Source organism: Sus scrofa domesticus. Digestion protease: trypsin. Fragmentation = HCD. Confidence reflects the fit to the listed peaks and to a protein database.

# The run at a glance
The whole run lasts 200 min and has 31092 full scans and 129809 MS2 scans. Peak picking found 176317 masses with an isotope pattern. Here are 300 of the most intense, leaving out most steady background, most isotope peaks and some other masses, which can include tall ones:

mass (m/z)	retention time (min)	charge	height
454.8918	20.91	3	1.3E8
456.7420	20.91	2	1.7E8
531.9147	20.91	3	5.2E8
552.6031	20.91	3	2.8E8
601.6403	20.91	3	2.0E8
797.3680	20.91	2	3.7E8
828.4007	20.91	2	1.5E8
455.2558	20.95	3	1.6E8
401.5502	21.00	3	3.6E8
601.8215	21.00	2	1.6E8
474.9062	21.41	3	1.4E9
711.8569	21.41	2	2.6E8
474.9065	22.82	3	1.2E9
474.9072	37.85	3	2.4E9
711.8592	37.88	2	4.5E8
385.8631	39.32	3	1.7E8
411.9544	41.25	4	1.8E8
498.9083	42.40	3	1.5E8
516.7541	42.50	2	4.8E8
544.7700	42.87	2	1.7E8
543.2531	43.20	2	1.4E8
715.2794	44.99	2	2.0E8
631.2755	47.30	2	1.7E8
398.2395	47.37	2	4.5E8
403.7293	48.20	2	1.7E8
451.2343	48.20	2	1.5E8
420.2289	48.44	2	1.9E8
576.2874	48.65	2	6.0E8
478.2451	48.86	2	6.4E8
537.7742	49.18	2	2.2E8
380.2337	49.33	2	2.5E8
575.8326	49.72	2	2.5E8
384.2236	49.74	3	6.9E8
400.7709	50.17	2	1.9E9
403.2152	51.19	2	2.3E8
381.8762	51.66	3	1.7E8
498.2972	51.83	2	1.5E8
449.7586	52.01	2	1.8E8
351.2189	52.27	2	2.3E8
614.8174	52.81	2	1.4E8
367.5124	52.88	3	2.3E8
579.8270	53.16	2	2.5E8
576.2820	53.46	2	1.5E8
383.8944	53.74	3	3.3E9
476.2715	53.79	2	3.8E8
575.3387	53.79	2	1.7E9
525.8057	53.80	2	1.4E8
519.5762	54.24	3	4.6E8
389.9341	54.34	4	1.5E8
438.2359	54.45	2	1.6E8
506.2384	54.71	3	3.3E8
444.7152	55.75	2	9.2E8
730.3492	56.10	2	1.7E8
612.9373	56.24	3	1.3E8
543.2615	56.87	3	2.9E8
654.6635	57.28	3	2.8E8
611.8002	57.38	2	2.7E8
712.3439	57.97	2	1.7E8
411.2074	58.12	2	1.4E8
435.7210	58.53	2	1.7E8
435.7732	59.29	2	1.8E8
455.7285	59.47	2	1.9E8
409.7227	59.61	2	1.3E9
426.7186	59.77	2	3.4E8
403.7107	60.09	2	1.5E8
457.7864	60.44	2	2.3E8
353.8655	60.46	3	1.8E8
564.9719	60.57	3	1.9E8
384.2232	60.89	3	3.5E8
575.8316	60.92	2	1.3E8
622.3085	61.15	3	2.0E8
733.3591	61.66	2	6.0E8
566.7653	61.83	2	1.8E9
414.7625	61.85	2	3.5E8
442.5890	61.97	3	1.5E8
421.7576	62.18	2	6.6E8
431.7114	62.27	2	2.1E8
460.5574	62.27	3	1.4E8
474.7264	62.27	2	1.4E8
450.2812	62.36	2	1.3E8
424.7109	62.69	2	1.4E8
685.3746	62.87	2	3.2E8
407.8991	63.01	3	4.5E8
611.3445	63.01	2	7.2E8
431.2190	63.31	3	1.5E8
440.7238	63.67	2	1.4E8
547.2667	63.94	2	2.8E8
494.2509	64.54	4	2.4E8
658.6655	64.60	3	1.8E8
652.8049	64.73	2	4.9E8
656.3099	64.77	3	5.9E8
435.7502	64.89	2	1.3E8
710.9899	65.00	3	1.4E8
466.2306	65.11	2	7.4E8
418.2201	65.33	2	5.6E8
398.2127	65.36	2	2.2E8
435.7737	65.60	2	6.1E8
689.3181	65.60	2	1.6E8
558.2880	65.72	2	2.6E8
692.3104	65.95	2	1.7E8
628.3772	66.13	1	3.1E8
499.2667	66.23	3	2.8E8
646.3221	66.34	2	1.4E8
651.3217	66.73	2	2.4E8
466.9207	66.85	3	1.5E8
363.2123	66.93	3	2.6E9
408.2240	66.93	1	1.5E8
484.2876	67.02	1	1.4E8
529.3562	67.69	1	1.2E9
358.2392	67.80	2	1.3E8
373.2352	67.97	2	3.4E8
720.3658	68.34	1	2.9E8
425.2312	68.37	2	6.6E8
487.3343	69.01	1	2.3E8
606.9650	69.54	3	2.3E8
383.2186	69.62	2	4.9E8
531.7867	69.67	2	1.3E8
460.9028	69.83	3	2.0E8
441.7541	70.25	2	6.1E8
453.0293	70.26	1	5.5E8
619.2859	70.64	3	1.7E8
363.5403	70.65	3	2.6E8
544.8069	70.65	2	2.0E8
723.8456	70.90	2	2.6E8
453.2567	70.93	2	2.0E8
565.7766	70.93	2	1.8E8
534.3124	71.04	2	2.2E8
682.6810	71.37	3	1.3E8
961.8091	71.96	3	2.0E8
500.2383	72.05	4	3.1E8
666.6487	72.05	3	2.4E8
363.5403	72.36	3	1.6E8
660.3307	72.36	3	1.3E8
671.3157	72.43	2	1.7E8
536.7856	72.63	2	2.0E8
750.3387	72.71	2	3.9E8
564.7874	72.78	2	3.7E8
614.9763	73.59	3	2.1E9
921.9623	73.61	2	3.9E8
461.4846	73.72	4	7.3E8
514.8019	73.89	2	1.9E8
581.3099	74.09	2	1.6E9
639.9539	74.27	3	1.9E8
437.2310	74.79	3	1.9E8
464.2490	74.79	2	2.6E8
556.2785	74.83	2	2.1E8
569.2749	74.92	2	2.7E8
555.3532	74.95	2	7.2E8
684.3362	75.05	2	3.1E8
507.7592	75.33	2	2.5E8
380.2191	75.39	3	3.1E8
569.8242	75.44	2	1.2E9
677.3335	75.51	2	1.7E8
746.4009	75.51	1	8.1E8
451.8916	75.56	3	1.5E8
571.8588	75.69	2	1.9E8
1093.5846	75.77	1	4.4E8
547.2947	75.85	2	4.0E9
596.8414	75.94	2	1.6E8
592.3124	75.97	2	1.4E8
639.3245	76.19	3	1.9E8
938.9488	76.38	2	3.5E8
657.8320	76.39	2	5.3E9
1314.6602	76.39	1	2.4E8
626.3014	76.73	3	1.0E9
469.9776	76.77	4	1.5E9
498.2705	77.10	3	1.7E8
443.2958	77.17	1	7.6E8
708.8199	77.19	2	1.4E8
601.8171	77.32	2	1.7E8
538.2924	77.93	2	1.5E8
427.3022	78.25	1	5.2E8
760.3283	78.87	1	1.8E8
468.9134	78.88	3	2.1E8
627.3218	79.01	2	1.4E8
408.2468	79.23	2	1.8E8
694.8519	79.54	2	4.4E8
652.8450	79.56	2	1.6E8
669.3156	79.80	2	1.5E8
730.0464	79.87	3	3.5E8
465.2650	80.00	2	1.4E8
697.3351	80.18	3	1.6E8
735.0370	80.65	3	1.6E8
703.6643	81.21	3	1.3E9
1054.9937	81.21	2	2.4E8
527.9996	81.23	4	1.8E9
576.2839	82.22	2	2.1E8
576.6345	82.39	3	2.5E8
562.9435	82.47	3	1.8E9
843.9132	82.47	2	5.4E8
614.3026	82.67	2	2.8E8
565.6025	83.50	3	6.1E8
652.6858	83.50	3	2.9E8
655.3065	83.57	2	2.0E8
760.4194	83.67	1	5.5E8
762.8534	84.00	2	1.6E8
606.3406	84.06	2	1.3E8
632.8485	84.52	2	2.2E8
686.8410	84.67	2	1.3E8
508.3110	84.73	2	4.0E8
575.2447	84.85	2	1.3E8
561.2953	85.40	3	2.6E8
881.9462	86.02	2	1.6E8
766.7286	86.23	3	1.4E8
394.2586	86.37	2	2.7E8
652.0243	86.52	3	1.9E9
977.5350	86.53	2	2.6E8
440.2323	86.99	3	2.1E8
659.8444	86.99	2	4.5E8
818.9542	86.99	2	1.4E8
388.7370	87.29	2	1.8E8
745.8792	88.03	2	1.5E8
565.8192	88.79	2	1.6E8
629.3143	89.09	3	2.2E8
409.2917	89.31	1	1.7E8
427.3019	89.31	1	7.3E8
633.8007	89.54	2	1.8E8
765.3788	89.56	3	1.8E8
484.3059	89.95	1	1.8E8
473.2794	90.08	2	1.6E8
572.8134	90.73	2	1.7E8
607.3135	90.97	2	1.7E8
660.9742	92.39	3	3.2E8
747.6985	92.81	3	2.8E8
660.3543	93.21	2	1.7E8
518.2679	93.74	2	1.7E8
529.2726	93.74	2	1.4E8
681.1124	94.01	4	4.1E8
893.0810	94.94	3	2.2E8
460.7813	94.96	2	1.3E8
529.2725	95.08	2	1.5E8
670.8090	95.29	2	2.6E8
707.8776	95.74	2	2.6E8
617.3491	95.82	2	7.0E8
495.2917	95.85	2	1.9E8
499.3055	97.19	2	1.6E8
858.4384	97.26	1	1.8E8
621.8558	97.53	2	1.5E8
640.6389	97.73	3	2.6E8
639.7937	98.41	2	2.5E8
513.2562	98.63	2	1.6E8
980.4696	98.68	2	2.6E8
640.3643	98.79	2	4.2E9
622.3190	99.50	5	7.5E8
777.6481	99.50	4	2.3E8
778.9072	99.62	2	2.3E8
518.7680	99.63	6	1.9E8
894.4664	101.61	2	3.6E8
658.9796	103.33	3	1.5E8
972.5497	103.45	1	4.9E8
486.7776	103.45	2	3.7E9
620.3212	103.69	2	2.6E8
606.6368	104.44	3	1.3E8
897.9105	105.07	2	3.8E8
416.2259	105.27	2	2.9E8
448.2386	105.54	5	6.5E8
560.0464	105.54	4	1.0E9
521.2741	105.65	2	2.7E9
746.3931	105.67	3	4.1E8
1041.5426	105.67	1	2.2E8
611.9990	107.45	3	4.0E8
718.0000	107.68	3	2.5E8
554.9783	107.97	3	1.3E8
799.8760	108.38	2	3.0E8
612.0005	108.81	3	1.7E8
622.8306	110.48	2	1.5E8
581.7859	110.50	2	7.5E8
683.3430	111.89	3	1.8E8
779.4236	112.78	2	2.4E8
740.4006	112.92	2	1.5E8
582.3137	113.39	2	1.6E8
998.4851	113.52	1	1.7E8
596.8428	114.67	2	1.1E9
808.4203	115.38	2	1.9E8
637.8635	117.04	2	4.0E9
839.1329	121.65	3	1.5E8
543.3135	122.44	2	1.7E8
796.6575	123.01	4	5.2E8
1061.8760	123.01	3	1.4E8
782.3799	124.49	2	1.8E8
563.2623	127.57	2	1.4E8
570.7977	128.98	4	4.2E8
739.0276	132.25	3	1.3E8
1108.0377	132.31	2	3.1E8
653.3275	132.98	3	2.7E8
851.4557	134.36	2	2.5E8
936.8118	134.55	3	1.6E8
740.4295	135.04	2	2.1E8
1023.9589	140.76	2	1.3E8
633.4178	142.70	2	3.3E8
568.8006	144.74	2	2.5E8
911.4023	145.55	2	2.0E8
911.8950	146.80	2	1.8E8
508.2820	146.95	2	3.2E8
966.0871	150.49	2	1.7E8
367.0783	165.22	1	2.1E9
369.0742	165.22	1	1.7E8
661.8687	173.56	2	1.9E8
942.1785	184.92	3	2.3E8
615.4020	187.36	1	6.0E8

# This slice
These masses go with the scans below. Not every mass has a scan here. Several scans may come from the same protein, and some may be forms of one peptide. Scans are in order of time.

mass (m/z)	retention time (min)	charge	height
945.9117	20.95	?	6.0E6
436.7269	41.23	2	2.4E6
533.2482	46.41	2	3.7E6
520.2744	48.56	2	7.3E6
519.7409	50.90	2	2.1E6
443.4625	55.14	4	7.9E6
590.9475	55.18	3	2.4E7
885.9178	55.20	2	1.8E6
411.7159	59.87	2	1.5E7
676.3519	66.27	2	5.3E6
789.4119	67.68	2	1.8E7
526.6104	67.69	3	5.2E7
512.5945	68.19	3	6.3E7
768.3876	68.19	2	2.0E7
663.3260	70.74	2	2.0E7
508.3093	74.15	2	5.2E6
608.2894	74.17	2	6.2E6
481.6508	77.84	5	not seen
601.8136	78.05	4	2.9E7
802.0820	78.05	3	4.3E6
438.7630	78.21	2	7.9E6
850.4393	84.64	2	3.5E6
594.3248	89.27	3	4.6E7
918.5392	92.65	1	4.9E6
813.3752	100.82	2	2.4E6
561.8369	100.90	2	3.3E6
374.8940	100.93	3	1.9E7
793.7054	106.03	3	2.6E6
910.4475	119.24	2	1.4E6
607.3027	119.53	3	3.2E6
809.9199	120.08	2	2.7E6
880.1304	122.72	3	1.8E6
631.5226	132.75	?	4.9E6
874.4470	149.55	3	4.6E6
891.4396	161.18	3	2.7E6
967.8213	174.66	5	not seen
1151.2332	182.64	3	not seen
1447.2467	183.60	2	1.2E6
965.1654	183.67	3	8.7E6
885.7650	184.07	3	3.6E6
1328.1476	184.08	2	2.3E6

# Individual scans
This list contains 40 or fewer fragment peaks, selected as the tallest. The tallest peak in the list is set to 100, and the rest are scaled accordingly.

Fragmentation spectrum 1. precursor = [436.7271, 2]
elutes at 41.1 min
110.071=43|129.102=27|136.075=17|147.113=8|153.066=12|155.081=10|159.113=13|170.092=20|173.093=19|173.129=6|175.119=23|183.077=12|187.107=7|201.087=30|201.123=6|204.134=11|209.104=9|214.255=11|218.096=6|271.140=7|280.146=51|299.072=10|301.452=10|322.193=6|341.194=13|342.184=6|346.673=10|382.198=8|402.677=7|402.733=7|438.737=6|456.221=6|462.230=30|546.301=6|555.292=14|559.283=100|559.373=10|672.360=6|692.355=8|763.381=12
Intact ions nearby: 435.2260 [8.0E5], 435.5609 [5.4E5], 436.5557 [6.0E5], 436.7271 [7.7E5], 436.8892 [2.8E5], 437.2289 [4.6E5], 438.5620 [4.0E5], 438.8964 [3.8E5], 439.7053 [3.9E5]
Match: EALPGTER
Assignment confidence: 0.95
From: Chitinase-3-like protein 1 (A0A8D1KL36)
Ion assignments: 175.119 = y1, 462.230 = y4, 559.283 = y5, 280.146 = y5 2+, 672.360 = y6, 201.087 = b2, 271.140 = y5-H2O 2+, 183.077 = b2-H2O, 173.093 = a2, 155.081 = internal-PG

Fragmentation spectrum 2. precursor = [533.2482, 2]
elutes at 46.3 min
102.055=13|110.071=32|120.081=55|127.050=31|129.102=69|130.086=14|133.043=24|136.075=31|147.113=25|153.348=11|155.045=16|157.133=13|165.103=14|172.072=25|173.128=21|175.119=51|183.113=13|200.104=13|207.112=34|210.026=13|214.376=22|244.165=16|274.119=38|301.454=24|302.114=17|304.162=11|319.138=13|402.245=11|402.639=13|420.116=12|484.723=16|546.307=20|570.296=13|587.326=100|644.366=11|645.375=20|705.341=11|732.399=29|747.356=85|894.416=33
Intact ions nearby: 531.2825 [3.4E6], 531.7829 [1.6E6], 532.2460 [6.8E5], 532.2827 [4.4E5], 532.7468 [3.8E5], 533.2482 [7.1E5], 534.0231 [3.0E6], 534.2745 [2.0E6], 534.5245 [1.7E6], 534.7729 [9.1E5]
Match: GNFC[Carbamidomethyl]GQNLR
Assignment confidence: 0.99
From: Chitinase-3-like protein 1 (A0A8D1KL36)
Ion assignments: 175.119 = y1, 402.245 = y3, 587.326 = y5, 747.356 = y6, 894.416 = y7, 172.072 = b2, 319.138 = b3, 570.296 = y5-NH3, 155.045 = b2-NH3, 302.114 = b3-NH3, 120.081 = Imm-F, 133.043 = Imm-C(cam)

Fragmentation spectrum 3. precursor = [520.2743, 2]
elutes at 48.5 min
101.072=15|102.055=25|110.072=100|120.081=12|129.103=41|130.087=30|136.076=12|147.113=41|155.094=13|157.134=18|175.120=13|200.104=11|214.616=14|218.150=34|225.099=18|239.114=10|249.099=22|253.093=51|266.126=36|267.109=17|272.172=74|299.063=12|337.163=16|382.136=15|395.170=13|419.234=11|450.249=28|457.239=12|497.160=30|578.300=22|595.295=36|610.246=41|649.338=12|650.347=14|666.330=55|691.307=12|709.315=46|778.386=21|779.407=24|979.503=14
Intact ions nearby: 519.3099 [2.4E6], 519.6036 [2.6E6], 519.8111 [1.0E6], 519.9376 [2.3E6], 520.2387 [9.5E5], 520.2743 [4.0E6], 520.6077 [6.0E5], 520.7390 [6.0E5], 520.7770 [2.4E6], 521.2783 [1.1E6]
Match: DHEDIVIAK
Assignment confidence: 0.99
From: Protein disulfide-isomerase (P4HB, A0A8D1DZH8)
Ion assignments: 147.113 = y1, 218.150 = y2, 253.093 = b2, 382.136 = b3, 497.160 = b4, 610.246 = b5, 709.315 = b6, 129.103 = y1-H2O, 130.087 = y1-NH3, 691.307 = b6-H2O, 225.099 = a2, 239.114 = internal-HE-CO, 249.099 = internal-HE-H2O, 267.109 = internal-HE, 102.055 = Imm-E, 110.072 = Imm-H
Likely co-fragmented peptide: HQALQAEIAGHEPR [z=3] - 175.120 = y1, 266.126 = b2, 272.172 = y2, 337.163 = b3, 450.249 = b4, 595.295 = y5, 649.338 = b6, 666.330 = y6, 778.386 = b7

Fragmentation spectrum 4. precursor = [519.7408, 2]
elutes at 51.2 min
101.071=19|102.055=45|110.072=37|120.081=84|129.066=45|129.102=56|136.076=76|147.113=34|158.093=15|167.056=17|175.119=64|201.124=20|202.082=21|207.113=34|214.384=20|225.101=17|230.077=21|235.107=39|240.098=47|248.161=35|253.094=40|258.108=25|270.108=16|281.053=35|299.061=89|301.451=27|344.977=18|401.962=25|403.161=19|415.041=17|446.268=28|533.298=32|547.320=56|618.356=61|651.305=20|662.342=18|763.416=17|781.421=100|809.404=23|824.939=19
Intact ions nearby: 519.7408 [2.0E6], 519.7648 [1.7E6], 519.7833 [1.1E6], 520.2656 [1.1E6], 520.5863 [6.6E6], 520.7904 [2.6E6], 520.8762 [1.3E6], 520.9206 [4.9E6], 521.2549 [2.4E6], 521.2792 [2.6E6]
Match: NDFEGEVTK
Assignment confidence: 0.99
From: Protein disulfide-isomerase (P4HB, A0A8D1DZH8)
Ion assignments: 147.113 = y1, 248.161 = y2, 533.298 = y5, 662.342 = y6, 809.404 = y7, 230.077 = b2, 129.102 = y1-H2O, 202.082 = a2, 102.055 = Imm-E, 120.081 = Imm-F

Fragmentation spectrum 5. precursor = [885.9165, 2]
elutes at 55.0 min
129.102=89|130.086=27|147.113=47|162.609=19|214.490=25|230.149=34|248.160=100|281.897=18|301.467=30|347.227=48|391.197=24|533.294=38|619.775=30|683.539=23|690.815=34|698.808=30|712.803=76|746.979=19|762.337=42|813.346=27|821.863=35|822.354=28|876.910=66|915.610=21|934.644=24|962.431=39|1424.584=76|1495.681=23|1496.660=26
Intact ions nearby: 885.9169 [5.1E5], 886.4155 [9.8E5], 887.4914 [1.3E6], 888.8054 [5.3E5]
Compared with scan 4, the neutral mass is about 732.35 Da heavier. Recurring here: scan 4's y1, y2 and y5. Shifted by that mass: scan 4's b2 to 962.431 (b8 here).
Match: KFDEGRNDFEGEVTK
Assignment confidence: 0.99
From: Protein disulfide-isomerase (P4HB, A0A8D1DZH8)
Ion assignments: 147.113 = y1, 248.160 = y2, 347.227 = y3, 533.294 = y5, 690.815 = y12 2+, 1495.681 = y13, 821.863 = y14 2+, 391.197 = b3, 962.431 = b8, 619.775 = b10 2+, 1424.584 = b12, 712.803 = b12 2+, 762.337 = b13 2+, 129.102 = y1-H2O, 130.086 = y1-NH3, 230.149 = y2-H2O, 813.346 = y14-NH3 2+, 876.910 = p-H2O 2+

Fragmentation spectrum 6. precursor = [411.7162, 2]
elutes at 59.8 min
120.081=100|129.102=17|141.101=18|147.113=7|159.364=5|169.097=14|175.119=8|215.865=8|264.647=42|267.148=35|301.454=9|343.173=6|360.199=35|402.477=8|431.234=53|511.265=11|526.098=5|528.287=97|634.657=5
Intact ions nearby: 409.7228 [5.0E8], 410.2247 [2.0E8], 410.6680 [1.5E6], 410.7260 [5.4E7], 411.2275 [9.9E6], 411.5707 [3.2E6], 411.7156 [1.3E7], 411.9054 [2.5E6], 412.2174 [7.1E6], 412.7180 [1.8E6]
Match: FFPAGAGR
Assignment confidence: 0.98
From: Protein disulfide-isomerase (P4HB, A0A8D1DZH8)
Ion assignments: 175.119 = y1, 360.199 = y4, 431.234 = y5, 528.287 = y6, 264.647 = y6 2+, 343.173 = y4-NH3, 511.265 = y6-NH3, 267.148 = a2, 141.101 = internal-PA-CO, 169.097 = internal-PA, 120.081 = Imm-F

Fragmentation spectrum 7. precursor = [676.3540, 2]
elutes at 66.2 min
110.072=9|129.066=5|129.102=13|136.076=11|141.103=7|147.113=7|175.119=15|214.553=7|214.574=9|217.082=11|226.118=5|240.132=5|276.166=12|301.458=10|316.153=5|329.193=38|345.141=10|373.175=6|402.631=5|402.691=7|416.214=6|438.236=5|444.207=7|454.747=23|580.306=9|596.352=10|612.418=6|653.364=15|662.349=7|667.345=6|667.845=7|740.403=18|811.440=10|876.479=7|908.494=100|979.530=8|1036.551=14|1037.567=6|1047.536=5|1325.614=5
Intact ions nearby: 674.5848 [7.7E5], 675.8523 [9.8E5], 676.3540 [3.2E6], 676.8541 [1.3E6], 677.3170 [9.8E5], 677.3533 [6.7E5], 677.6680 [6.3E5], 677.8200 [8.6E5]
Match: TDVGAPASGPGIPGR
Assignment confidence: 0.99
From: Chitinase-3-like protein 1 (A0A8D1KL36)
Ion assignments: 175.119 = y1, 329.193 = y3, 596.352 = y6, 653.364 = y7, 740.403 = y8, 811.440 = y9, 908.494 = y10, 454.747 = y10 2+, 979.530 = y11, 1036.551 = y12, 217.082 = b2, 316.153 = b3, 373.175 = b4, 444.207 = b5, 416.214 = a5, 667.345 = p-H2O 2+, 129.066 = internal-GA, 226.118 = internal-GAP, 240.132 = internal-APA, 667.845 = p-H2O 2+ isotope

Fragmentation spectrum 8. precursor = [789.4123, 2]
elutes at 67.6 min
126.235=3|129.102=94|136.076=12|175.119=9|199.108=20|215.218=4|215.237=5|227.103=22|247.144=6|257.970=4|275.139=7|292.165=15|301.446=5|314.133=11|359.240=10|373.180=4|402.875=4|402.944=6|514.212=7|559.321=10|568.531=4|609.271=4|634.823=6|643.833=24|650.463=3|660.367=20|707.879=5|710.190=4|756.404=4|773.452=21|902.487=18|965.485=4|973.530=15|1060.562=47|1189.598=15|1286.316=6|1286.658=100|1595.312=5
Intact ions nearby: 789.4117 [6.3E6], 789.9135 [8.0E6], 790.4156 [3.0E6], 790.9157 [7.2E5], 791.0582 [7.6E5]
Match: YKPESAELTAEAIR
Assignment confidence: 0.99
From: Protein disulfide-isomerase (P4HB, A0A8D1DZH8)
Ion assignments: 175.119 = y1, 359.240 = y3, 559.321 = y5, 660.367 = y6, 773.452 = y7, 902.487 = y8, 973.530 = y9, 1060.562 = y10, 1189.598 = y11, 1286.658 = y12, 643.833 = y12 2+, 707.879 = y13 2+, 292.165 = b2, 634.823 = y12-H2O 2+, 275.139 = b2-NH3, 199.108 = internal-PE-CO, 227.103 = internal-PE, 314.133 = internal-PES, 514.212 = internal-PESAE, 136.076 = Imm-Y

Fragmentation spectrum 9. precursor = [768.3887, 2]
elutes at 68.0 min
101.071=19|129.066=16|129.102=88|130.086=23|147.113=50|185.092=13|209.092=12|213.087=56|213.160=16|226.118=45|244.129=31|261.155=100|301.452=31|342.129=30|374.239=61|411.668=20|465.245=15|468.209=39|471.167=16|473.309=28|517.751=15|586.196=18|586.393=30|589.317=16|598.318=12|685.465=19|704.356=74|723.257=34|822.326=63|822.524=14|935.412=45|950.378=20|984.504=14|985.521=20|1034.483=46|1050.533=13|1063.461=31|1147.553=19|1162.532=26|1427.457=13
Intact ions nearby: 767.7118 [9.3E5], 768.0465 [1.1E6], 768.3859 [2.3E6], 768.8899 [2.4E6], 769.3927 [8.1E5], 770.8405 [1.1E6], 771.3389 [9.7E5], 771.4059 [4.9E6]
Match: GAPDEEDHVLVLNK
Assignment confidence: 0.99
From: Protein disulfide-isomerase (P4HB, A0A8D1DZH8)
Ion assignments: 147.113 = y1, 261.155 = y2, 374.239 = y3, 473.309 = y4, 586.393 = y5, 685.465 = y6, 822.524 = y7, 598.318 = y10 2+, 704.356 = y12 2+, 129.066 = b2, 226.118 = b3, 950.378 = b9, 1063.461 = b10, 1162.532 = b11, 129.102 = y1-H2O, 130.086 = y1-NH3, 244.129 = y2-NH3, 589.317 = y10-H2O 2+, 101.071 = a2, 185.092 = internal-PD-CO, 213.087 = internal-PD, 213.160 = internal-VL, 342.129 = internal-PDE, 465.245 = internal-DHVL, 586.196 = internal-PDEED, 723.257 = internal-PDEEDH

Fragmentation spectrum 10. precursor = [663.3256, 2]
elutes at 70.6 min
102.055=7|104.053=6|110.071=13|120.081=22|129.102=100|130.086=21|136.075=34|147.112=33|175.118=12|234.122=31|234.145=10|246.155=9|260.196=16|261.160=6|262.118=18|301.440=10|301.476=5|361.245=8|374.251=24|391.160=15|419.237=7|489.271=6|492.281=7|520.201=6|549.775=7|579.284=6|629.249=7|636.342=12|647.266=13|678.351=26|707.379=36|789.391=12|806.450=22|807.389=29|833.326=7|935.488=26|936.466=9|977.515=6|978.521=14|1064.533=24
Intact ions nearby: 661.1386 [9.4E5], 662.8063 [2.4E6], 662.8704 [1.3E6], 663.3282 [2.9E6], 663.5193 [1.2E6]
Match: NFEEVAFDARK
Assignment confidence: 0.99
From: Protein disulfide-isomerase (P4HB, A0A8D1DZH8)
Ion assignments: 147.112 = y1, 374.251 = y3, 489.271 = y4, 636.342 = y5, 707.379 = y6, 806.450 = y7, 935.488 = y8, 1064.533 = y9, 262.118 = b2, 391.160 = b3, 520.201 = b4, 129.102 = y1-H2O, 130.086 = y1-NH3, 234.122 = a2, 102.055 = Imm-E, 120.081 = Imm-F

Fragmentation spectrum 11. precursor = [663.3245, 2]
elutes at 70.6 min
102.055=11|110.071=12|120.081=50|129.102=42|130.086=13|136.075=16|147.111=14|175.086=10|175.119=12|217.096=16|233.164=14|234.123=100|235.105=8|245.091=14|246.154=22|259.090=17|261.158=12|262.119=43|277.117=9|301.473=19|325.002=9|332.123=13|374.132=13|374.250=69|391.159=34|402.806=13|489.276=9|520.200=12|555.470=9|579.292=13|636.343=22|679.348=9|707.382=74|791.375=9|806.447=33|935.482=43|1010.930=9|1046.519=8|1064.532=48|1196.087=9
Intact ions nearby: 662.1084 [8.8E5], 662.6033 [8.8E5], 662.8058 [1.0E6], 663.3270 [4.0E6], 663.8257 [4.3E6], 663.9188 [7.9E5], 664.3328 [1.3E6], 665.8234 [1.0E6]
The same precursor as scan 10 and at about the same time. Shared peaks include that scan's y1, y3, y4, y5, y6, y7, y8 and y9.
Match: NFEEVAFDARK
Assignment confidence: 0.99
From: Protein disulfide-isomerase (P4HB, A0A8D1DZH8)
Ion assignments: 147.111 = y1, 374.250 = y3, 489.276 = y4, 636.343 = y5, 707.382 = y6, 806.447 = y7, 935.482 = y8, 1064.532 = y9, 262.119 = b2, 391.159 = b3, 520.200 = b4, 129.102 = y1-H2O, 130.086 = y1-NH3, 1046.519 = y9-H2O, 245.091 = b2-NH3, 374.132 = b3-NH3, 234.123 = a2, 259.090 = internal-EE, 277.117 = internal-FE, 102.055 = Imm-E, 120.081 = Imm-F

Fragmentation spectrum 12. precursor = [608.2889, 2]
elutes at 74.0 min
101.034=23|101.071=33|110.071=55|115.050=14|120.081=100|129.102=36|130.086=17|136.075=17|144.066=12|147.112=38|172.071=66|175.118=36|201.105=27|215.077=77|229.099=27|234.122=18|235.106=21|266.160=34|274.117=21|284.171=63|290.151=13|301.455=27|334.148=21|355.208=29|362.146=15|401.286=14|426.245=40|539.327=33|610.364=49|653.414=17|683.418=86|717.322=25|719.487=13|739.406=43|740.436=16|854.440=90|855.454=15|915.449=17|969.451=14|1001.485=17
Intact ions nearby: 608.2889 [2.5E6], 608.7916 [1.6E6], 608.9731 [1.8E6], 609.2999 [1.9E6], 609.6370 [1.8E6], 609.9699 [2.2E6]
Match: [Carbamyl]-GNFDEALAAHK
Assignment confidence: 0.90
From: Protein disulfide-isomerase (P4HB, A0A8D1DZH8)
Ion assignments: 147.112 = y1, 284.171 = y2, 355.208 = y3, 426.245 = y4, 539.327 = y5, 610.364 = y6, 739.406 = y7, 854.440 = y8, 101.034 = b1, 215.077 = b2, 362.146 = b3, 129.102 = y1-H2O, 130.086 = y1-NH3, 266.160 = y2-H2O, 334.148 = a3, 110.071 = Imm-H, 120.081 = Imm-F

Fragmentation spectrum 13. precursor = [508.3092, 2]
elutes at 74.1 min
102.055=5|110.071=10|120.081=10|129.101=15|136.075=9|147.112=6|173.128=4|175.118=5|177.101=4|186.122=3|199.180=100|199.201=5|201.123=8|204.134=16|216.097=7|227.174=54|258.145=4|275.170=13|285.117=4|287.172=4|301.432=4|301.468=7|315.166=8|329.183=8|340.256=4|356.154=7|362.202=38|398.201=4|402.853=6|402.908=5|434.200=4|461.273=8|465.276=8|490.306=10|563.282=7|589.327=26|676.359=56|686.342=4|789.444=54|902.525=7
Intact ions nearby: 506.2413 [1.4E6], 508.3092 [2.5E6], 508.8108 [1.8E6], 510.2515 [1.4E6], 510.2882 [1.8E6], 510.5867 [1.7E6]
Match: LLLSGAVSAGK
Assignment confidence: 0.99
From: Chitinase-3-like protein 1 (A0A8D1KL36)
Ion assignments: 147.112 = y1, 204.134 = y2, 275.170 = y3, 362.202 = y4, 461.273 = y5, 589.327 = y7, 676.359 = y8, 789.444 = y9, 902.525 = y10, 227.174 = b2, 340.256 = b3, 129.101 = y1-H2O, 186.122 = y2-H2O, 258.145 = y3-NH3, 199.180 = a2, 173.128 = internal-LS-CO, 201.123 = internal-LS, 216.097 = internal-SGA, 315.166 = internal-SGAV, 329.183 = internal-LSGA

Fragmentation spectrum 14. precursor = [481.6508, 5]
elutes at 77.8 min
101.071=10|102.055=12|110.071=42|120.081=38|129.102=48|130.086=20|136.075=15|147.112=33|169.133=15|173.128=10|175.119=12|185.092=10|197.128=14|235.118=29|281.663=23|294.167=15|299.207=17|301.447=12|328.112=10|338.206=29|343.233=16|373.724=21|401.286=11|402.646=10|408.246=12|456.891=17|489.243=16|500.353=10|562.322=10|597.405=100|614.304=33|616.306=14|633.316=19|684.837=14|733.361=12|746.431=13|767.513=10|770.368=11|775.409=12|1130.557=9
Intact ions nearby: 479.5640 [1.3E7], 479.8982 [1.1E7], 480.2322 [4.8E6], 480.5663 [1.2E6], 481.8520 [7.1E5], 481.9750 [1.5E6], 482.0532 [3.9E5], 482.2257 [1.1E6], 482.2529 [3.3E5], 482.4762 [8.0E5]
Match: IKPHLMSQELPDDWDKQPVK
Assignment confidence: 0.60
From: Protein disulfide-isomerase (P4HB, A0A8D1DZH8), if the peptide is right
Ion assignments: 147.112 = y1, 343.233 = y3, 1130.557 = y9, 614.304 = y10 2+, 129.102 = y1-H2O, 130.086 = y1-NH3, 101.071 = Imm-Q, 102.055 = Imm-E, 110.071 = Imm-H

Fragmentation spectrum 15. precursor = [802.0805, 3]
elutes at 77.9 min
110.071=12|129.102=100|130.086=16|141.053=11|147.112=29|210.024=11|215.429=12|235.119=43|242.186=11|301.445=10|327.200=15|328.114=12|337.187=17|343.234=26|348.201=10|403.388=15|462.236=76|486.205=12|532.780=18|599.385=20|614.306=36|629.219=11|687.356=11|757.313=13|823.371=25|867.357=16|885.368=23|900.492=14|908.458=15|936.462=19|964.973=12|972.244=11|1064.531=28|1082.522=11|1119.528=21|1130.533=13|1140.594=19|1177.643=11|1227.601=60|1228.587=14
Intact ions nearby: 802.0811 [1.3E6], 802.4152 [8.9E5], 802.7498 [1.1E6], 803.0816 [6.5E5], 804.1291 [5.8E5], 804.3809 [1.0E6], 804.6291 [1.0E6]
Match: IKPHLMSQELPDDWDKQPVK
Assignment confidence: 0.90
From: Protein disulfide-isomerase (P4HB, A0A8D1DZH8)
Ion assignments: 147.112 = y1, 343.234 = y3, 599.385 = y5, 900.492 = y7, 1130.533 = y9, 1227.601 = y10, 614.306 = y10 2+, 964.973 = y16 2+, 242.186 = b2, 532.780 = b9 2+, 1177.643 = b10, 129.102 = y1-H2O, 130.086 = y1-NH3, 328.114 = internal-PDD, 348.201 = internal-PHL, 629.219 = internal-PDDWD, 757.313 = internal-PDDWDK, 110.071 = Imm-H

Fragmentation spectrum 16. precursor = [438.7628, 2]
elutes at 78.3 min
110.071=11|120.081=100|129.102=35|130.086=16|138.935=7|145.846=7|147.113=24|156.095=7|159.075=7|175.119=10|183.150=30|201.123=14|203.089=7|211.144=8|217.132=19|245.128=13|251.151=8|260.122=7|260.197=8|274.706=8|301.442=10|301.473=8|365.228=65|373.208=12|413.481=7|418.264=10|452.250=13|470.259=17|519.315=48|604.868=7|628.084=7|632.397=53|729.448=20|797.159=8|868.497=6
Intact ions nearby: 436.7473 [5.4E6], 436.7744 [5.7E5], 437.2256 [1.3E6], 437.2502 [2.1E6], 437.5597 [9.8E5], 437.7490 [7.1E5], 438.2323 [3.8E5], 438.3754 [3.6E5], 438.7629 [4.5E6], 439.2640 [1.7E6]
Match: FPLTSAIK
Assignment confidence: 0.99
From: Chitinase-3-like protein 1 (A0A8D1KL36)
Ion assignments: 147.113 = y1, 260.197 = y2, 418.264 = y4, 519.315 = y5, 632.397 = y6, 729.448 = y7, 365.228 = y7 2+, 245.128 = b2, 129.102 = y1-H2O, 130.086 = y1-NH3, 201.123 = y4-NH3 2+, 217.132 = a2, 159.075 = internal-SA, 183.150 = internal-PL-CO, 211.144 = internal-PL, 260.122 = internal-TSA, 373.208 = internal-LTSA, 470.259 = internal-PLTSA, 120.081 = Imm-F

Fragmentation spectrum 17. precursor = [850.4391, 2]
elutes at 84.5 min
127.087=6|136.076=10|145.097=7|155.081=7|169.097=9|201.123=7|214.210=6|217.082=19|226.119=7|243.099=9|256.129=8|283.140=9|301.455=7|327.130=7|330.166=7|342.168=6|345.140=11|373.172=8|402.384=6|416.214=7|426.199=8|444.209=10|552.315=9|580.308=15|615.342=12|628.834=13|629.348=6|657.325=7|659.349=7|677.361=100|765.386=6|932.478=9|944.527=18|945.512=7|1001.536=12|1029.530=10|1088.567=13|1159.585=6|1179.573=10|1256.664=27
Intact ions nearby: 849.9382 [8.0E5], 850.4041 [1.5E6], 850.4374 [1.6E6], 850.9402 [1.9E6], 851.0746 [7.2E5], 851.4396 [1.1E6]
Match: TDVGAPASGPGIPGQFTK
Assignment confidence: 0.90
From: a variant or close relative of Chitinase-3-like protein 1 (A0A8D1KL36)
Ion assignments: 580.308 = y5, 677.361 = y6, 944.527 = y9, 1001.536 = y10, 1088.567 = y11, 1256.664 = y13, 628.834 = y13 2+, 217.082 = b2, 373.172 = b4, 444.209 = b5, 659.349 = y6-H2O, 426.199 = b5-H2O, 416.214 = a5, 127.087 = internal-GP-CO, 155.081 = internal-GP, 169.097 = internal-AP, 226.119 = internal-GAP, 256.129 = internal-PAS, 283.140 = internal-PGQ

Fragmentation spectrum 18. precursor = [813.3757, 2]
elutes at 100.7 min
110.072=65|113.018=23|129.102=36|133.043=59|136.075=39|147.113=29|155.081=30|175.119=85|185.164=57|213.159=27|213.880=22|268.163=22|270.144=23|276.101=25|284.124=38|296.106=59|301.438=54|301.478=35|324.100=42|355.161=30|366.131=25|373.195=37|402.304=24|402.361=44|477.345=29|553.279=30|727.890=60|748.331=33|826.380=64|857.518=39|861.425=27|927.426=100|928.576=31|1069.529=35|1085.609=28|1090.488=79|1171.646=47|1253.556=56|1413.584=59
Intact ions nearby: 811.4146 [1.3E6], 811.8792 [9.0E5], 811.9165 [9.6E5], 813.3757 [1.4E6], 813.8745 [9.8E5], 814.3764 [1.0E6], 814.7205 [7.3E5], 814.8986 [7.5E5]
Match: LVC[Carbamidomethyl]YYTSWSQYR
Assignment confidence: 0.99
From: Chitinase-3-like protein 1 (A0A8D1KL36)
Ion assignments: 175.119 = y1, 553.279 = y4, 826.380 = y6, 927.426 = y7, 1090.488 = y8, 1253.556 = y9, 1413.584 = y10, 213.159 = b2, 373.195 = b3, 748.331 = y11-NH3 2+, 185.164 = a2, 296.106 = internal-C[Carbamidomethyl]Y-CO, 324.100 = internal-C[Carbamidomethyl]Y, 133.043 = Imm-C(cam), 136.075 = Imm-Y

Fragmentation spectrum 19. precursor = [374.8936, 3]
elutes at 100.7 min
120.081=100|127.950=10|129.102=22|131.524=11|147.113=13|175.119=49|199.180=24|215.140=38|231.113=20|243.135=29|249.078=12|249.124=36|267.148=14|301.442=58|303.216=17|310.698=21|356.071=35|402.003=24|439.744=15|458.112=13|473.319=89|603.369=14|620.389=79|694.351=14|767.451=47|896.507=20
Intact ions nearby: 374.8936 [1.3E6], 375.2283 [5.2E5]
Match: ILEFFGLKR
Assignment confidence: 0.99
From: Protein disulfide-isomerase (P4HB, A0A8D1DZH8)
Ion assignments: 175.119 = y1, 303.216 = y2, 473.319 = y4, 620.389 = y5, 310.698 = y5 2+, 767.451 = y6, 896.507 = y7, 439.744 = y7-H2O 2+, 199.180 = a2, 215.140 = internal-LE-CO, 243.135 = internal-LE, 120.081 = Imm-F

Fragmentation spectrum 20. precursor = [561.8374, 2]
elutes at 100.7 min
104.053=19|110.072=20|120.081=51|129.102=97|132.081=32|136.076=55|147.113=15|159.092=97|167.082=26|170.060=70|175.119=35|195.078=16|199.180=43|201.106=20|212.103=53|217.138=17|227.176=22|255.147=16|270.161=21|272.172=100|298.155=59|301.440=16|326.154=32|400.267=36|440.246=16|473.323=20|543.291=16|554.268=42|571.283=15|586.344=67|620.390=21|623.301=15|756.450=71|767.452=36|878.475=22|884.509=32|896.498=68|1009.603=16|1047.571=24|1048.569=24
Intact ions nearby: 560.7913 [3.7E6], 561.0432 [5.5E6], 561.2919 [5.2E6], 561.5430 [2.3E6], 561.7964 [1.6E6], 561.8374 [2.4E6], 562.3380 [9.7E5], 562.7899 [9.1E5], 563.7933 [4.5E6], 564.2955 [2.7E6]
Same neutral mass as scan 19, at another charge and at about the same time. Recurring here: that scan's y1, y4, y5, y6 and y7.
Match: ILEFFGLKR
Assignment confidence: 0.99
From: Protein disulfide-isomerase (P4HB, A0A8D1DZH8)
Ion assignments: 175.119 = y1, 473.323 = y4, 620.390 = y5, 767.452 = y6, 896.498 = y7, 227.176 = b2, 878.475 = y7-H2O, 440.246 = y7-NH3 2+, 199.180 = a2, 120.081 = Imm-F

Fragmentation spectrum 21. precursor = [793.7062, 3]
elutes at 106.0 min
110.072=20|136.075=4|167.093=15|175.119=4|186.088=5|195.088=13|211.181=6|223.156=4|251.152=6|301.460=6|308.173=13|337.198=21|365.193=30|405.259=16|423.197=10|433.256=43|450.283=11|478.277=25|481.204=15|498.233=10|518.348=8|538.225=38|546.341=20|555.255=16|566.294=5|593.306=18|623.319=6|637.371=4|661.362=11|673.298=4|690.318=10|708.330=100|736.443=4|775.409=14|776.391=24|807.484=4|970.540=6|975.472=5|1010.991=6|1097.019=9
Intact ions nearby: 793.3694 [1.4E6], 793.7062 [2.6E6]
Match: GQGDASSDRFSNADYAVSYVLR at M+1
Assignment confidence: 0.90
From: Chitinase-3-like protein 1 (A0A8D1KL36)
Ion assignments: 175.119 = y1, 637.371 = y5, 736.443 = y6, 807.484 = y7, 970.540 = y8, 975.472 = y17 2+, 1010.991 = y18 2+, 1097.019 = y20 2+, 186.088 = b2, 136.075 = Imm-Y

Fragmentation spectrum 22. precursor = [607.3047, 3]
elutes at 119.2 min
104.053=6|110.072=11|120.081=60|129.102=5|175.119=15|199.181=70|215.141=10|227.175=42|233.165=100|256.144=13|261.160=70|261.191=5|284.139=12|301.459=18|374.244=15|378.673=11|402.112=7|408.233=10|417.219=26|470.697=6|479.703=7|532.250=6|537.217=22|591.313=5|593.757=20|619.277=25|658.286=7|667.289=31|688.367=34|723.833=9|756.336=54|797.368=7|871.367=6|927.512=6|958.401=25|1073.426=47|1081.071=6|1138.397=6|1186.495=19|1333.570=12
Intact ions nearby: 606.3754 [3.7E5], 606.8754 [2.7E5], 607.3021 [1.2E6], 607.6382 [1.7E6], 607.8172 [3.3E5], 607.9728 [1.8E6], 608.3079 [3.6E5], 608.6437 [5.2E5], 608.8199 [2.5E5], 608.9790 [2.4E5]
Match: ILFIFIDSDHSDNQR
Assignment confidence: 0.99
From: Protein disulfide-isomerase (P4HB, A0A8D1DZH8)
Ion assignments: 175.119 = y1, 417.219 = y3, 532.250 = y4, 619.277 = y5, 756.336 = y6, 378.673 = y6 2+, 871.367 = y7, 958.401 = y8, 479.703 = y8 2+, 1073.426 = y9, 537.217 = y9 2+, 1186.495 = y10, 593.757 = y10 2+, 1333.570 = y11, 667.289 = y11 2+, 723.833 = y12 2+, 797.368 = y13 2+, 227.175 = b2, 374.244 = b3, 470.697 = y8-H2O 2+, 658.286 = y11-H2O 2+, 199.181 = a2, 233.165 = internal-LF-CO, 261.160 = internal-LF, 110.072 = Imm-H, 120.081 = Imm-F

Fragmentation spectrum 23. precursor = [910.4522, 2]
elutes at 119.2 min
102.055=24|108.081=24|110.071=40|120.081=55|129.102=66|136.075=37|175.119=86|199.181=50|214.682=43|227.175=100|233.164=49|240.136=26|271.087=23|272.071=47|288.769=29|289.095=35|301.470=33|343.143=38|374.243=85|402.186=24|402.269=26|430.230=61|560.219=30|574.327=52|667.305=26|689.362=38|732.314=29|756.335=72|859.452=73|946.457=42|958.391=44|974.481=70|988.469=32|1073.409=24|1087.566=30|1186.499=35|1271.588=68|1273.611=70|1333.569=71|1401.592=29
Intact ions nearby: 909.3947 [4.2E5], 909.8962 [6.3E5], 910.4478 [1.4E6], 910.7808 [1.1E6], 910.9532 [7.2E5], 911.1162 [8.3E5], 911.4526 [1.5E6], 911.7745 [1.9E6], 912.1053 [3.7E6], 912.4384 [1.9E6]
Same neutral mass as scan 22, in a different charge state and at about the same time. Recurring here: scan 22's b2, b3, y1, y6, y8, y9, y10 and y11.
Match: ILFIFIDSDHSDNQR
Assignment confidence: 0.99
From: Protein disulfide-isomerase (P4HB, A0A8D1DZH8)
Ion assignments: 175.119 = y1, 756.335 = y6, 958.391 = y8, 1073.409 = y9, 1186.499 = y10, 1333.569 = y11, 227.175 = b2, 374.243 = b3, 199.181 = a2, 110.071 = Imm-H, 120.081 = Imm-F

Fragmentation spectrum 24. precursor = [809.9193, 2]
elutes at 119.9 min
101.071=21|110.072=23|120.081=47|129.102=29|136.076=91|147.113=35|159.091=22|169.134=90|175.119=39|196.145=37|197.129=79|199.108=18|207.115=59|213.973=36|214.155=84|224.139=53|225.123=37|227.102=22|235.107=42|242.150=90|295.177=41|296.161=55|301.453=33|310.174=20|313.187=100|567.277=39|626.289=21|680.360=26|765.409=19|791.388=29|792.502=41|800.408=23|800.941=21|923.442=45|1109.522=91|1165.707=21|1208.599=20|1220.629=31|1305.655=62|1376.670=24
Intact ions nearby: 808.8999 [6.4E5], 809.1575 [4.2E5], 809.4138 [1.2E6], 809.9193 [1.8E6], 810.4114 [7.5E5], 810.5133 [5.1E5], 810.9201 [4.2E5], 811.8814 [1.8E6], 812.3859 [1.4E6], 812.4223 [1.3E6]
Match: QLAPVWDQLGEAYK at M+1
Assignment confidence: 0.99
From: Protein disulfide-isomerase (P4HB, A0A8D1DZH8)
Ion assignments: 147.113 = y1, 310.174 = y2, 567.277 = y5, 680.360 = y6, 923.442 = y8, 1109.522 = y9, 1208.599 = y10, 1305.655 = y11, 1376.670 = y12, 242.150 = b2, 313.187 = b3, 129.102 = y1-H2O, 791.388 = y7-NH3, 224.139 = b2-H2O, 225.123 = b2-NH3, 295.177 = b3-H2O, 296.161 = b3-NH3, 101.071 = a1, 214.155 = a2, 800.408 = p-H2O 2+, 169.134 = internal-PV-CO, 197.129 = internal-PV, 207.115 = internal-AY-CO, 235.107 = internal-AY, 626.289 = internal-PVWDQ, 136.076 = Imm-Y, 159.091 = Imm-W

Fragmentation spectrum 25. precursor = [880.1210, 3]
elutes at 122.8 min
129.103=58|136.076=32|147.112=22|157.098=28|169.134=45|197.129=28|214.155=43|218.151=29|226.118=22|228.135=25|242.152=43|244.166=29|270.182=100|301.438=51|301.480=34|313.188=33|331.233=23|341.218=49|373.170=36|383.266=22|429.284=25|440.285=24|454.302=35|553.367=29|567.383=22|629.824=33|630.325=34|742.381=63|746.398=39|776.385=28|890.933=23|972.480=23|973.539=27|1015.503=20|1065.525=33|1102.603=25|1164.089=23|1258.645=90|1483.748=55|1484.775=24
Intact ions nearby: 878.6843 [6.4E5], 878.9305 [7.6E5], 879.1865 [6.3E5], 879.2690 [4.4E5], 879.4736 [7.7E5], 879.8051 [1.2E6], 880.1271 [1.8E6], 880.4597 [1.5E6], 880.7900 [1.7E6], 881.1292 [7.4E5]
Match: QLAPVWDQLGEAYKDHEDIVIAK
Assignment confidence: 0.90
From: Protein disulfide-isomerase (P4HB, A0A8D1DZH8)
Ion assignments: 147.112 = y1, 218.151 = y2, 331.233 = y3, 972.480 = y17 2+, 1065.525 = y18 2+, 242.152 = b2, 313.188 = b3, 129.103 = y1-H2O, 214.155 = a2, 136.076 = Imm-Y

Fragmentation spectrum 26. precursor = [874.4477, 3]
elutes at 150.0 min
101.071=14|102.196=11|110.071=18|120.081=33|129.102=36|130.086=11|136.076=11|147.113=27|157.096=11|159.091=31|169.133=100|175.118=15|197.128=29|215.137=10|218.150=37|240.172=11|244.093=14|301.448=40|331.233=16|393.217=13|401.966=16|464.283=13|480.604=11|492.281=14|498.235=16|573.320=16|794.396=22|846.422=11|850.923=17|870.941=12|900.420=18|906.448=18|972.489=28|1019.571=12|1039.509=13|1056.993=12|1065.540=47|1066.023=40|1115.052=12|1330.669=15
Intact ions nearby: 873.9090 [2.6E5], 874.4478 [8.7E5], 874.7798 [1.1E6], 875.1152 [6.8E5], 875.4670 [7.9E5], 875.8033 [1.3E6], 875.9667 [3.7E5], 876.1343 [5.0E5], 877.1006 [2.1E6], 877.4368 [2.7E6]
Relative to scan 25, this peptide measures about 17.02 Da lighter. Shared peaks include scan 25's y1, y2, y3, y17 2+ and y18 2+.
Match: [Gln->pyro-Glu]-QLAPVWDQLGEAYKDHEDIVIAK
Assignment confidence: 0.90
From: Protein disulfide-isomerase (P4HB, A0A8D1DZH8)
Ion assignments: 147.113 = y1, 218.150 = y2, 331.233 = y3, 794.396 = y14 2+, 972.489 = y17 2+, 1065.540 = y18 2+, 1115.052 = y19 2+, 393.217 = b4, 492.281 = b5, 129.102 = y1-H2O, 130.086 = y1-NH3, 197.128 = a2, 464.283 = a5, 498.235 = internal-PVWD, 101.071 = Imm-Q, 110.071 = Imm-H, 136.076 = Imm-Y, 159.091 = Imm-W

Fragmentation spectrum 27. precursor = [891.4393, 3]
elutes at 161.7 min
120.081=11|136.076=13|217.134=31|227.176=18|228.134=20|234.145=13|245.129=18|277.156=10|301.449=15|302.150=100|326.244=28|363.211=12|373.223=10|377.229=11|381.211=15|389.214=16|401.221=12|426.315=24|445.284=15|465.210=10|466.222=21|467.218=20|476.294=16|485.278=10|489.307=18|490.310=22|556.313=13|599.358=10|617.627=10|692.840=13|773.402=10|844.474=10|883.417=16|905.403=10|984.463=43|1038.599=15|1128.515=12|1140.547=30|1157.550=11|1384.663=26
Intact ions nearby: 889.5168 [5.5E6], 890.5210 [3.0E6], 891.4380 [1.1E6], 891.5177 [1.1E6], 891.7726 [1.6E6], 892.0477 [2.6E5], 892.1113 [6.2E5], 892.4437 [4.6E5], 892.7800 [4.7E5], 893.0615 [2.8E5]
Match: QFLLAAEATDDIPFGVTSNSDVFSK
Assignment confidence: 0.90
From: Protein disulfide-isomerase (P4HB, A0A8D1DZH8)
Ion assignments: 234.145 = y2, 381.211 = y3, 883.417 = y8, 984.463 = y9, 1140.547 = y11, 1384.663 = y13, 692.840 = y13 2+, 389.214 = b3, 485.278 = b4-NH3, 556.313 = b5-NH3, 1157.550 = b11-H2O, 302.150 = internal-PFG, 120.081 = Imm-F

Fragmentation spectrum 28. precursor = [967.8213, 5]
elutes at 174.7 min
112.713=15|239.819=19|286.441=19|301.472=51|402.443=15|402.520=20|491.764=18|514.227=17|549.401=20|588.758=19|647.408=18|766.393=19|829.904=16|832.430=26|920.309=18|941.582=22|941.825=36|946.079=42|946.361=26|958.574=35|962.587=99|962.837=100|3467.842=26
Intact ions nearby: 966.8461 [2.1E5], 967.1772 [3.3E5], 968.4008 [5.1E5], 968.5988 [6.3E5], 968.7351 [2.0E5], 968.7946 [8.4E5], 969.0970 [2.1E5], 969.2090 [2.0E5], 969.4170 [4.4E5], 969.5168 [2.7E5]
Match: unassigned

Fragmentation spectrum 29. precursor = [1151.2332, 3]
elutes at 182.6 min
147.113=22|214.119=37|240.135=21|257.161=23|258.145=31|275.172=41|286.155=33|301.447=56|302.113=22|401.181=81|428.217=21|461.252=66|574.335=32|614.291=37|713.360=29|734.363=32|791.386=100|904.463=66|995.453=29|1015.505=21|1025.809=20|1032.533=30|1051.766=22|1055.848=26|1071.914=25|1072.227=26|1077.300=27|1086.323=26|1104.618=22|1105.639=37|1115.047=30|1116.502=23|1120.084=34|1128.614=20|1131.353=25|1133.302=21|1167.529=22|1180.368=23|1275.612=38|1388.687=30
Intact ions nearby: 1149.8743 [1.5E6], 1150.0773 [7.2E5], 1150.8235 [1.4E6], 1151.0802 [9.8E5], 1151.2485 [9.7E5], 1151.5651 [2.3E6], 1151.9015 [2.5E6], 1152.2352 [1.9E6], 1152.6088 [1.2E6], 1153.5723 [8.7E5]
Match: VWDVNVNSVVNTFTMGSNVLDQQLGC[Carbamidomethyl]LWQK
Assignment confidence: 0.90
From: WD repeat-containing protein 1 (WDR1, A0A4X1SGI0)
Ion assignments: 147.113 = y1, 275.172 = y2, 461.252 = y3, 574.335 = y4, 734.363 = y5, 791.386 = y6, 904.463 = y7, 1032.533 = y8, 1275.612 = y10, 1388.687 = y11, 286.155 = b2, 401.181 = b3, 614.291 = b5, 713.360 = b6, 257.161 = y2-H2O, 258.145 = y2-NH3, 1015.505 = y8-NH3, 214.119 = internal-VN, 302.113 = internal-WD, 428.217 = internal-DVNV

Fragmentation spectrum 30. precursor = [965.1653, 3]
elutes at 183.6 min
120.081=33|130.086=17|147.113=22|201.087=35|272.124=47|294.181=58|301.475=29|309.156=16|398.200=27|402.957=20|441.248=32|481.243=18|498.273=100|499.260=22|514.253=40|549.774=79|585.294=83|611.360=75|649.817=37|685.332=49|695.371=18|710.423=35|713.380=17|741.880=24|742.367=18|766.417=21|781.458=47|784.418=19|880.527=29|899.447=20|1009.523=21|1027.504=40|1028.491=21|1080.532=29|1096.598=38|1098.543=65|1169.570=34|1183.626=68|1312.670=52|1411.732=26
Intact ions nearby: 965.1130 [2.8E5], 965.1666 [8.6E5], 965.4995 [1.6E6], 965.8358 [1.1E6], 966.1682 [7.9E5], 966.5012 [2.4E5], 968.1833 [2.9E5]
Match: TGPAATTLADGAAAEALVESSEVAVIGFFK
Assignment confidence: 0.99
From: Protein disulfide-isomerase (P4HB, A0A8D1DZH8)
Ion assignments: 147.113 = y1, 294.181 = y2, 441.248 = y3, 498.273 = y4, 611.360 = y5, 710.423 = y6, 781.458 = y7, 880.527 = y8, 1096.598 = y10, 1183.626 = y11, 1312.670 = y12, 1411.732 = y13, 398.200 = b5, 713.380 = b8, 784.418 = b9, 899.447 = b10, 1027.504 = b12, 1098.543 = b13, 1169.570 = b14, 130.086 = y1-NH3, 309.156 = b4-H2O, 481.243 = b6-H2O, 695.371 = b8-H2O, 766.417 = b9-H2O, 1080.532 = b13-H2O, 201.087 = internal-AE, 272.124 = internal-AAE, 120.081 = Imm-F

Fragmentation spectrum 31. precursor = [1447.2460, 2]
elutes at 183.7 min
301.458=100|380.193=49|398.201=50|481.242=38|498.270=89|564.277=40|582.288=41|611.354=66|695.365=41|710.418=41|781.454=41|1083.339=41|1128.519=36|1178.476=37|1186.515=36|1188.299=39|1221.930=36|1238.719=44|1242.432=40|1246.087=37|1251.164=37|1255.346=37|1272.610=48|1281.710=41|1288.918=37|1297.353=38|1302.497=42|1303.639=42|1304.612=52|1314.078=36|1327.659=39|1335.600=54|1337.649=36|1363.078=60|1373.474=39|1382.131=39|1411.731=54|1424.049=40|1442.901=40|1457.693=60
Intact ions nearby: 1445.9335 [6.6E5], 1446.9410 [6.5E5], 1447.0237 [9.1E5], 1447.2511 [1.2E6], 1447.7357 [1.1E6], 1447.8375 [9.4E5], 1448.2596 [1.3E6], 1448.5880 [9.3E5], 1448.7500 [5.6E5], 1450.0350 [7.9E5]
Same neutral mass as scan 30, at another charge and at about the same time. Recurring here: scan 30's b5, y4, y5, y6, y7 and y13.
Match: TGPAATTLADGAAAEALVESSEVAVIGFFK
Assignment confidence: 0.60
From: Protein disulfide-isomerase (P4HB, A0A8D1DZH8), if the peptide is right
Ion assignments: 498.270 = y4, 611.354 = y5, 710.418 = y6, 781.454 = y7, 1411.731 = y13, 398.201 = b5, 380.193 = b5-H2O, 481.242 = b6-H2O, 582.288 = b7-H2O, 695.365 = b8-H2O

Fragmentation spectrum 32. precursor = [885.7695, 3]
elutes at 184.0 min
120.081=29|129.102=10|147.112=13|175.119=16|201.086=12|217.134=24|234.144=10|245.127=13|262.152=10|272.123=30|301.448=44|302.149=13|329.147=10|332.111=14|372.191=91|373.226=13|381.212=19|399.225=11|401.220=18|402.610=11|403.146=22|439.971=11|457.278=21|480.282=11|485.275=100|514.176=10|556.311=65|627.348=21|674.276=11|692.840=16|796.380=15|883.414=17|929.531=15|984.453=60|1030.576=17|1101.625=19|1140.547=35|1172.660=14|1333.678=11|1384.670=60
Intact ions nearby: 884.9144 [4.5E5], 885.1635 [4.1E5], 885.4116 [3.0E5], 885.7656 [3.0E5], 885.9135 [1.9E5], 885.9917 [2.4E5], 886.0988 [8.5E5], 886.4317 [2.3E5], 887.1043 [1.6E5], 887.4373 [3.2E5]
Against scan 27, the neutral mass is about 17.01 Da lighter. Recurring here: scan 27's y2, y3, y8, y9, y11, y13 and y13 2+.
Match: [Gln->pyro-Glu]-QFLLAAEATDDIPFGVTSNSDVFSK
Assignment confidence: 0.99
From: Protein disulfide-isomerase (P4HB, A0A8D1DZH8)
Ion assignments: 147.112 = y1, 234.144 = y2, 381.212 = y3, 480.282 = y4, 796.380 = y7, 883.414 = y8, 984.453 = y9, 1140.547 = y11, 1384.670 = y13, 692.840 = y13 2+, 372.191 = b3, 485.275 = b4, 556.311 = b5, 627.348 = b6, 129.102 = y1-H2O, 457.278 = a4, 201.086 = internal-AE, 217.134 = internal-PF-CO, 245.127 = internal-PF, 272.123 = internal-AAE, 302.149 = internal-PFG, 401.220 = internal-PFGV, 403.146 = internal-ATDD, 120.081 = Imm-F

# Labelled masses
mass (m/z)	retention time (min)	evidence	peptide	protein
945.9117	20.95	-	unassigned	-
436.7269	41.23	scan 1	EALPGTER	Chitinase-3-like protein 1 (A0A8D1KL36)
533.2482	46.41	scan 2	GNFC[Carbamidomethyl]GQNLR	Chitinase-3-like protein 1 (A0A8D1KL36)
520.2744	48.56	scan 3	DHEDIVIAK	P4HB
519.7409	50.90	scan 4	NDFEGEVTK	P4HB
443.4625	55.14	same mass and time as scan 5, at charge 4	KFDEGRNDFEGEVTK	P4HB
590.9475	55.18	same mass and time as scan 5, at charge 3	KFDEGRNDFEGEVTK	P4HB
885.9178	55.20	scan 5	KFDEGRNDFEGEVTK	P4HB
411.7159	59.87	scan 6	FFPAGAGR	P4HB
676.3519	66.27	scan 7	TDVGAPASGPGIPGR	Chitinase-3-like protein 1 (A0A8D1KL36)
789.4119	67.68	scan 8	YKPESAELTAEAIR	P4HB
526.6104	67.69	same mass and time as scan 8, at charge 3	YKPESAELTAEAIR	P4HB
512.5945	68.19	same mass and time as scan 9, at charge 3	GAPDEEDHVLVLNK	P4HB
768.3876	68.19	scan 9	GAPDEEDHVLVLNK	P4HB
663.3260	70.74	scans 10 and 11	NFEEVAFDARK	P4HB
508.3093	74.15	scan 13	LLLSGAVSAGK	Chitinase-3-like protein 1 (A0A8D1KL36)
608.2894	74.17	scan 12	[Carbamyl]-GNFDEALAAHK	P4HB
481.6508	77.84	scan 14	IKPHLMSQELPDDWDKQPVK (uncertain)	P4HB, if the peptide is right
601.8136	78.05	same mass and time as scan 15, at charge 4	IKPHLMSQELPDDWDKQPVK	P4HB
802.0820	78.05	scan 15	IKPHLMSQELPDDWDKQPVK	P4HB
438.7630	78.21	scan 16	FPLTSAIK	Chitinase-3-like protein 1 (A0A8D1KL36)
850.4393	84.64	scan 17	TDVGAPASGPGIPGQFTK	a variant or close relative of Chitinase-3-like protein 1 (A0A8D1KL36)
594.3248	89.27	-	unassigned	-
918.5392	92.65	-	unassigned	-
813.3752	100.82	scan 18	LVC[Carbamidomethyl]YYTSWSQYR	Chitinase-3-like protein 1 (A0A8D1KL36)
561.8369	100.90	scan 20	ILEFFGLKR	P4HB
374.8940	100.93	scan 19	ILEFFGLKR	P4HB
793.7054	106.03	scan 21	GQGDASSDRFSNADYAVSYVLR at M+1	Chitinase-3-like protein 1 (A0A8D1KL36)
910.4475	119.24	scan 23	ILFIFIDSDHSDNQR	P4HB
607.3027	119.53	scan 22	ILFIFIDSDHSDNQR	P4HB
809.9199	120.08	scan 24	QLAPVWDQLGEAYK at M+1	P4HB
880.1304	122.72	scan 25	QLAPVWDQLGEAYKDHEDIVIAK	P4HB
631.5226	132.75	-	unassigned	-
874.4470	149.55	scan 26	[Gln->pyro-Glu]-QLAPVWDQLGEAYKDHEDIVIAK	P4HB
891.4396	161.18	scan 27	QFLLAAEATDDIPFGVTSNSDVFSK	P4HB
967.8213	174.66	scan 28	unassigned	-
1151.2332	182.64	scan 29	VWDVNVNSVVNTFTMGSNVLDQQLGC[Carbamidomethyl]LWQK	WDR1
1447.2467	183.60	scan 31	TGPAATTLADGAAAEALVESSEVAVIGFFK (uncertain)	P4HB, if the peptide is right
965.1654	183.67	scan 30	TGPAATTLADGAAAEALVESSEVAVIGFFK	P4HB
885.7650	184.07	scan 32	[Gln->pyro-Glu]-QFLLAAEATDDIPFGVTSNSDVFSK	P4HB
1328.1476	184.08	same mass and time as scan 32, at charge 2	[Gln->pyro-Glu]-QFLLAAEATDDIPFGVTSNSDVFSK	P4HB

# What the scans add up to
- Scans 1, 2, 7, 13, 16, 17, 18 and 21: 8 peptides of Chitinase-3-like protein 1 (A0A8D1KL36) or of its close relatives.
- Scans 3, 4, 5, 6, 8, 9, 10, 11, 12, 15, 19, 20, 22, 23, 24, 25, 26, 27, 30 and 32: 15 peptides of Protein disulfide-isomerase (P4HB, A0A8D1DZH8). These scans cover residues 18-42, 133-162, 171-195, 208-222, 286-309, 327-340, 351-370, 376-386, 402-424 and 445-452 of its 623 residues. Scans 14 and 31 may belong here too.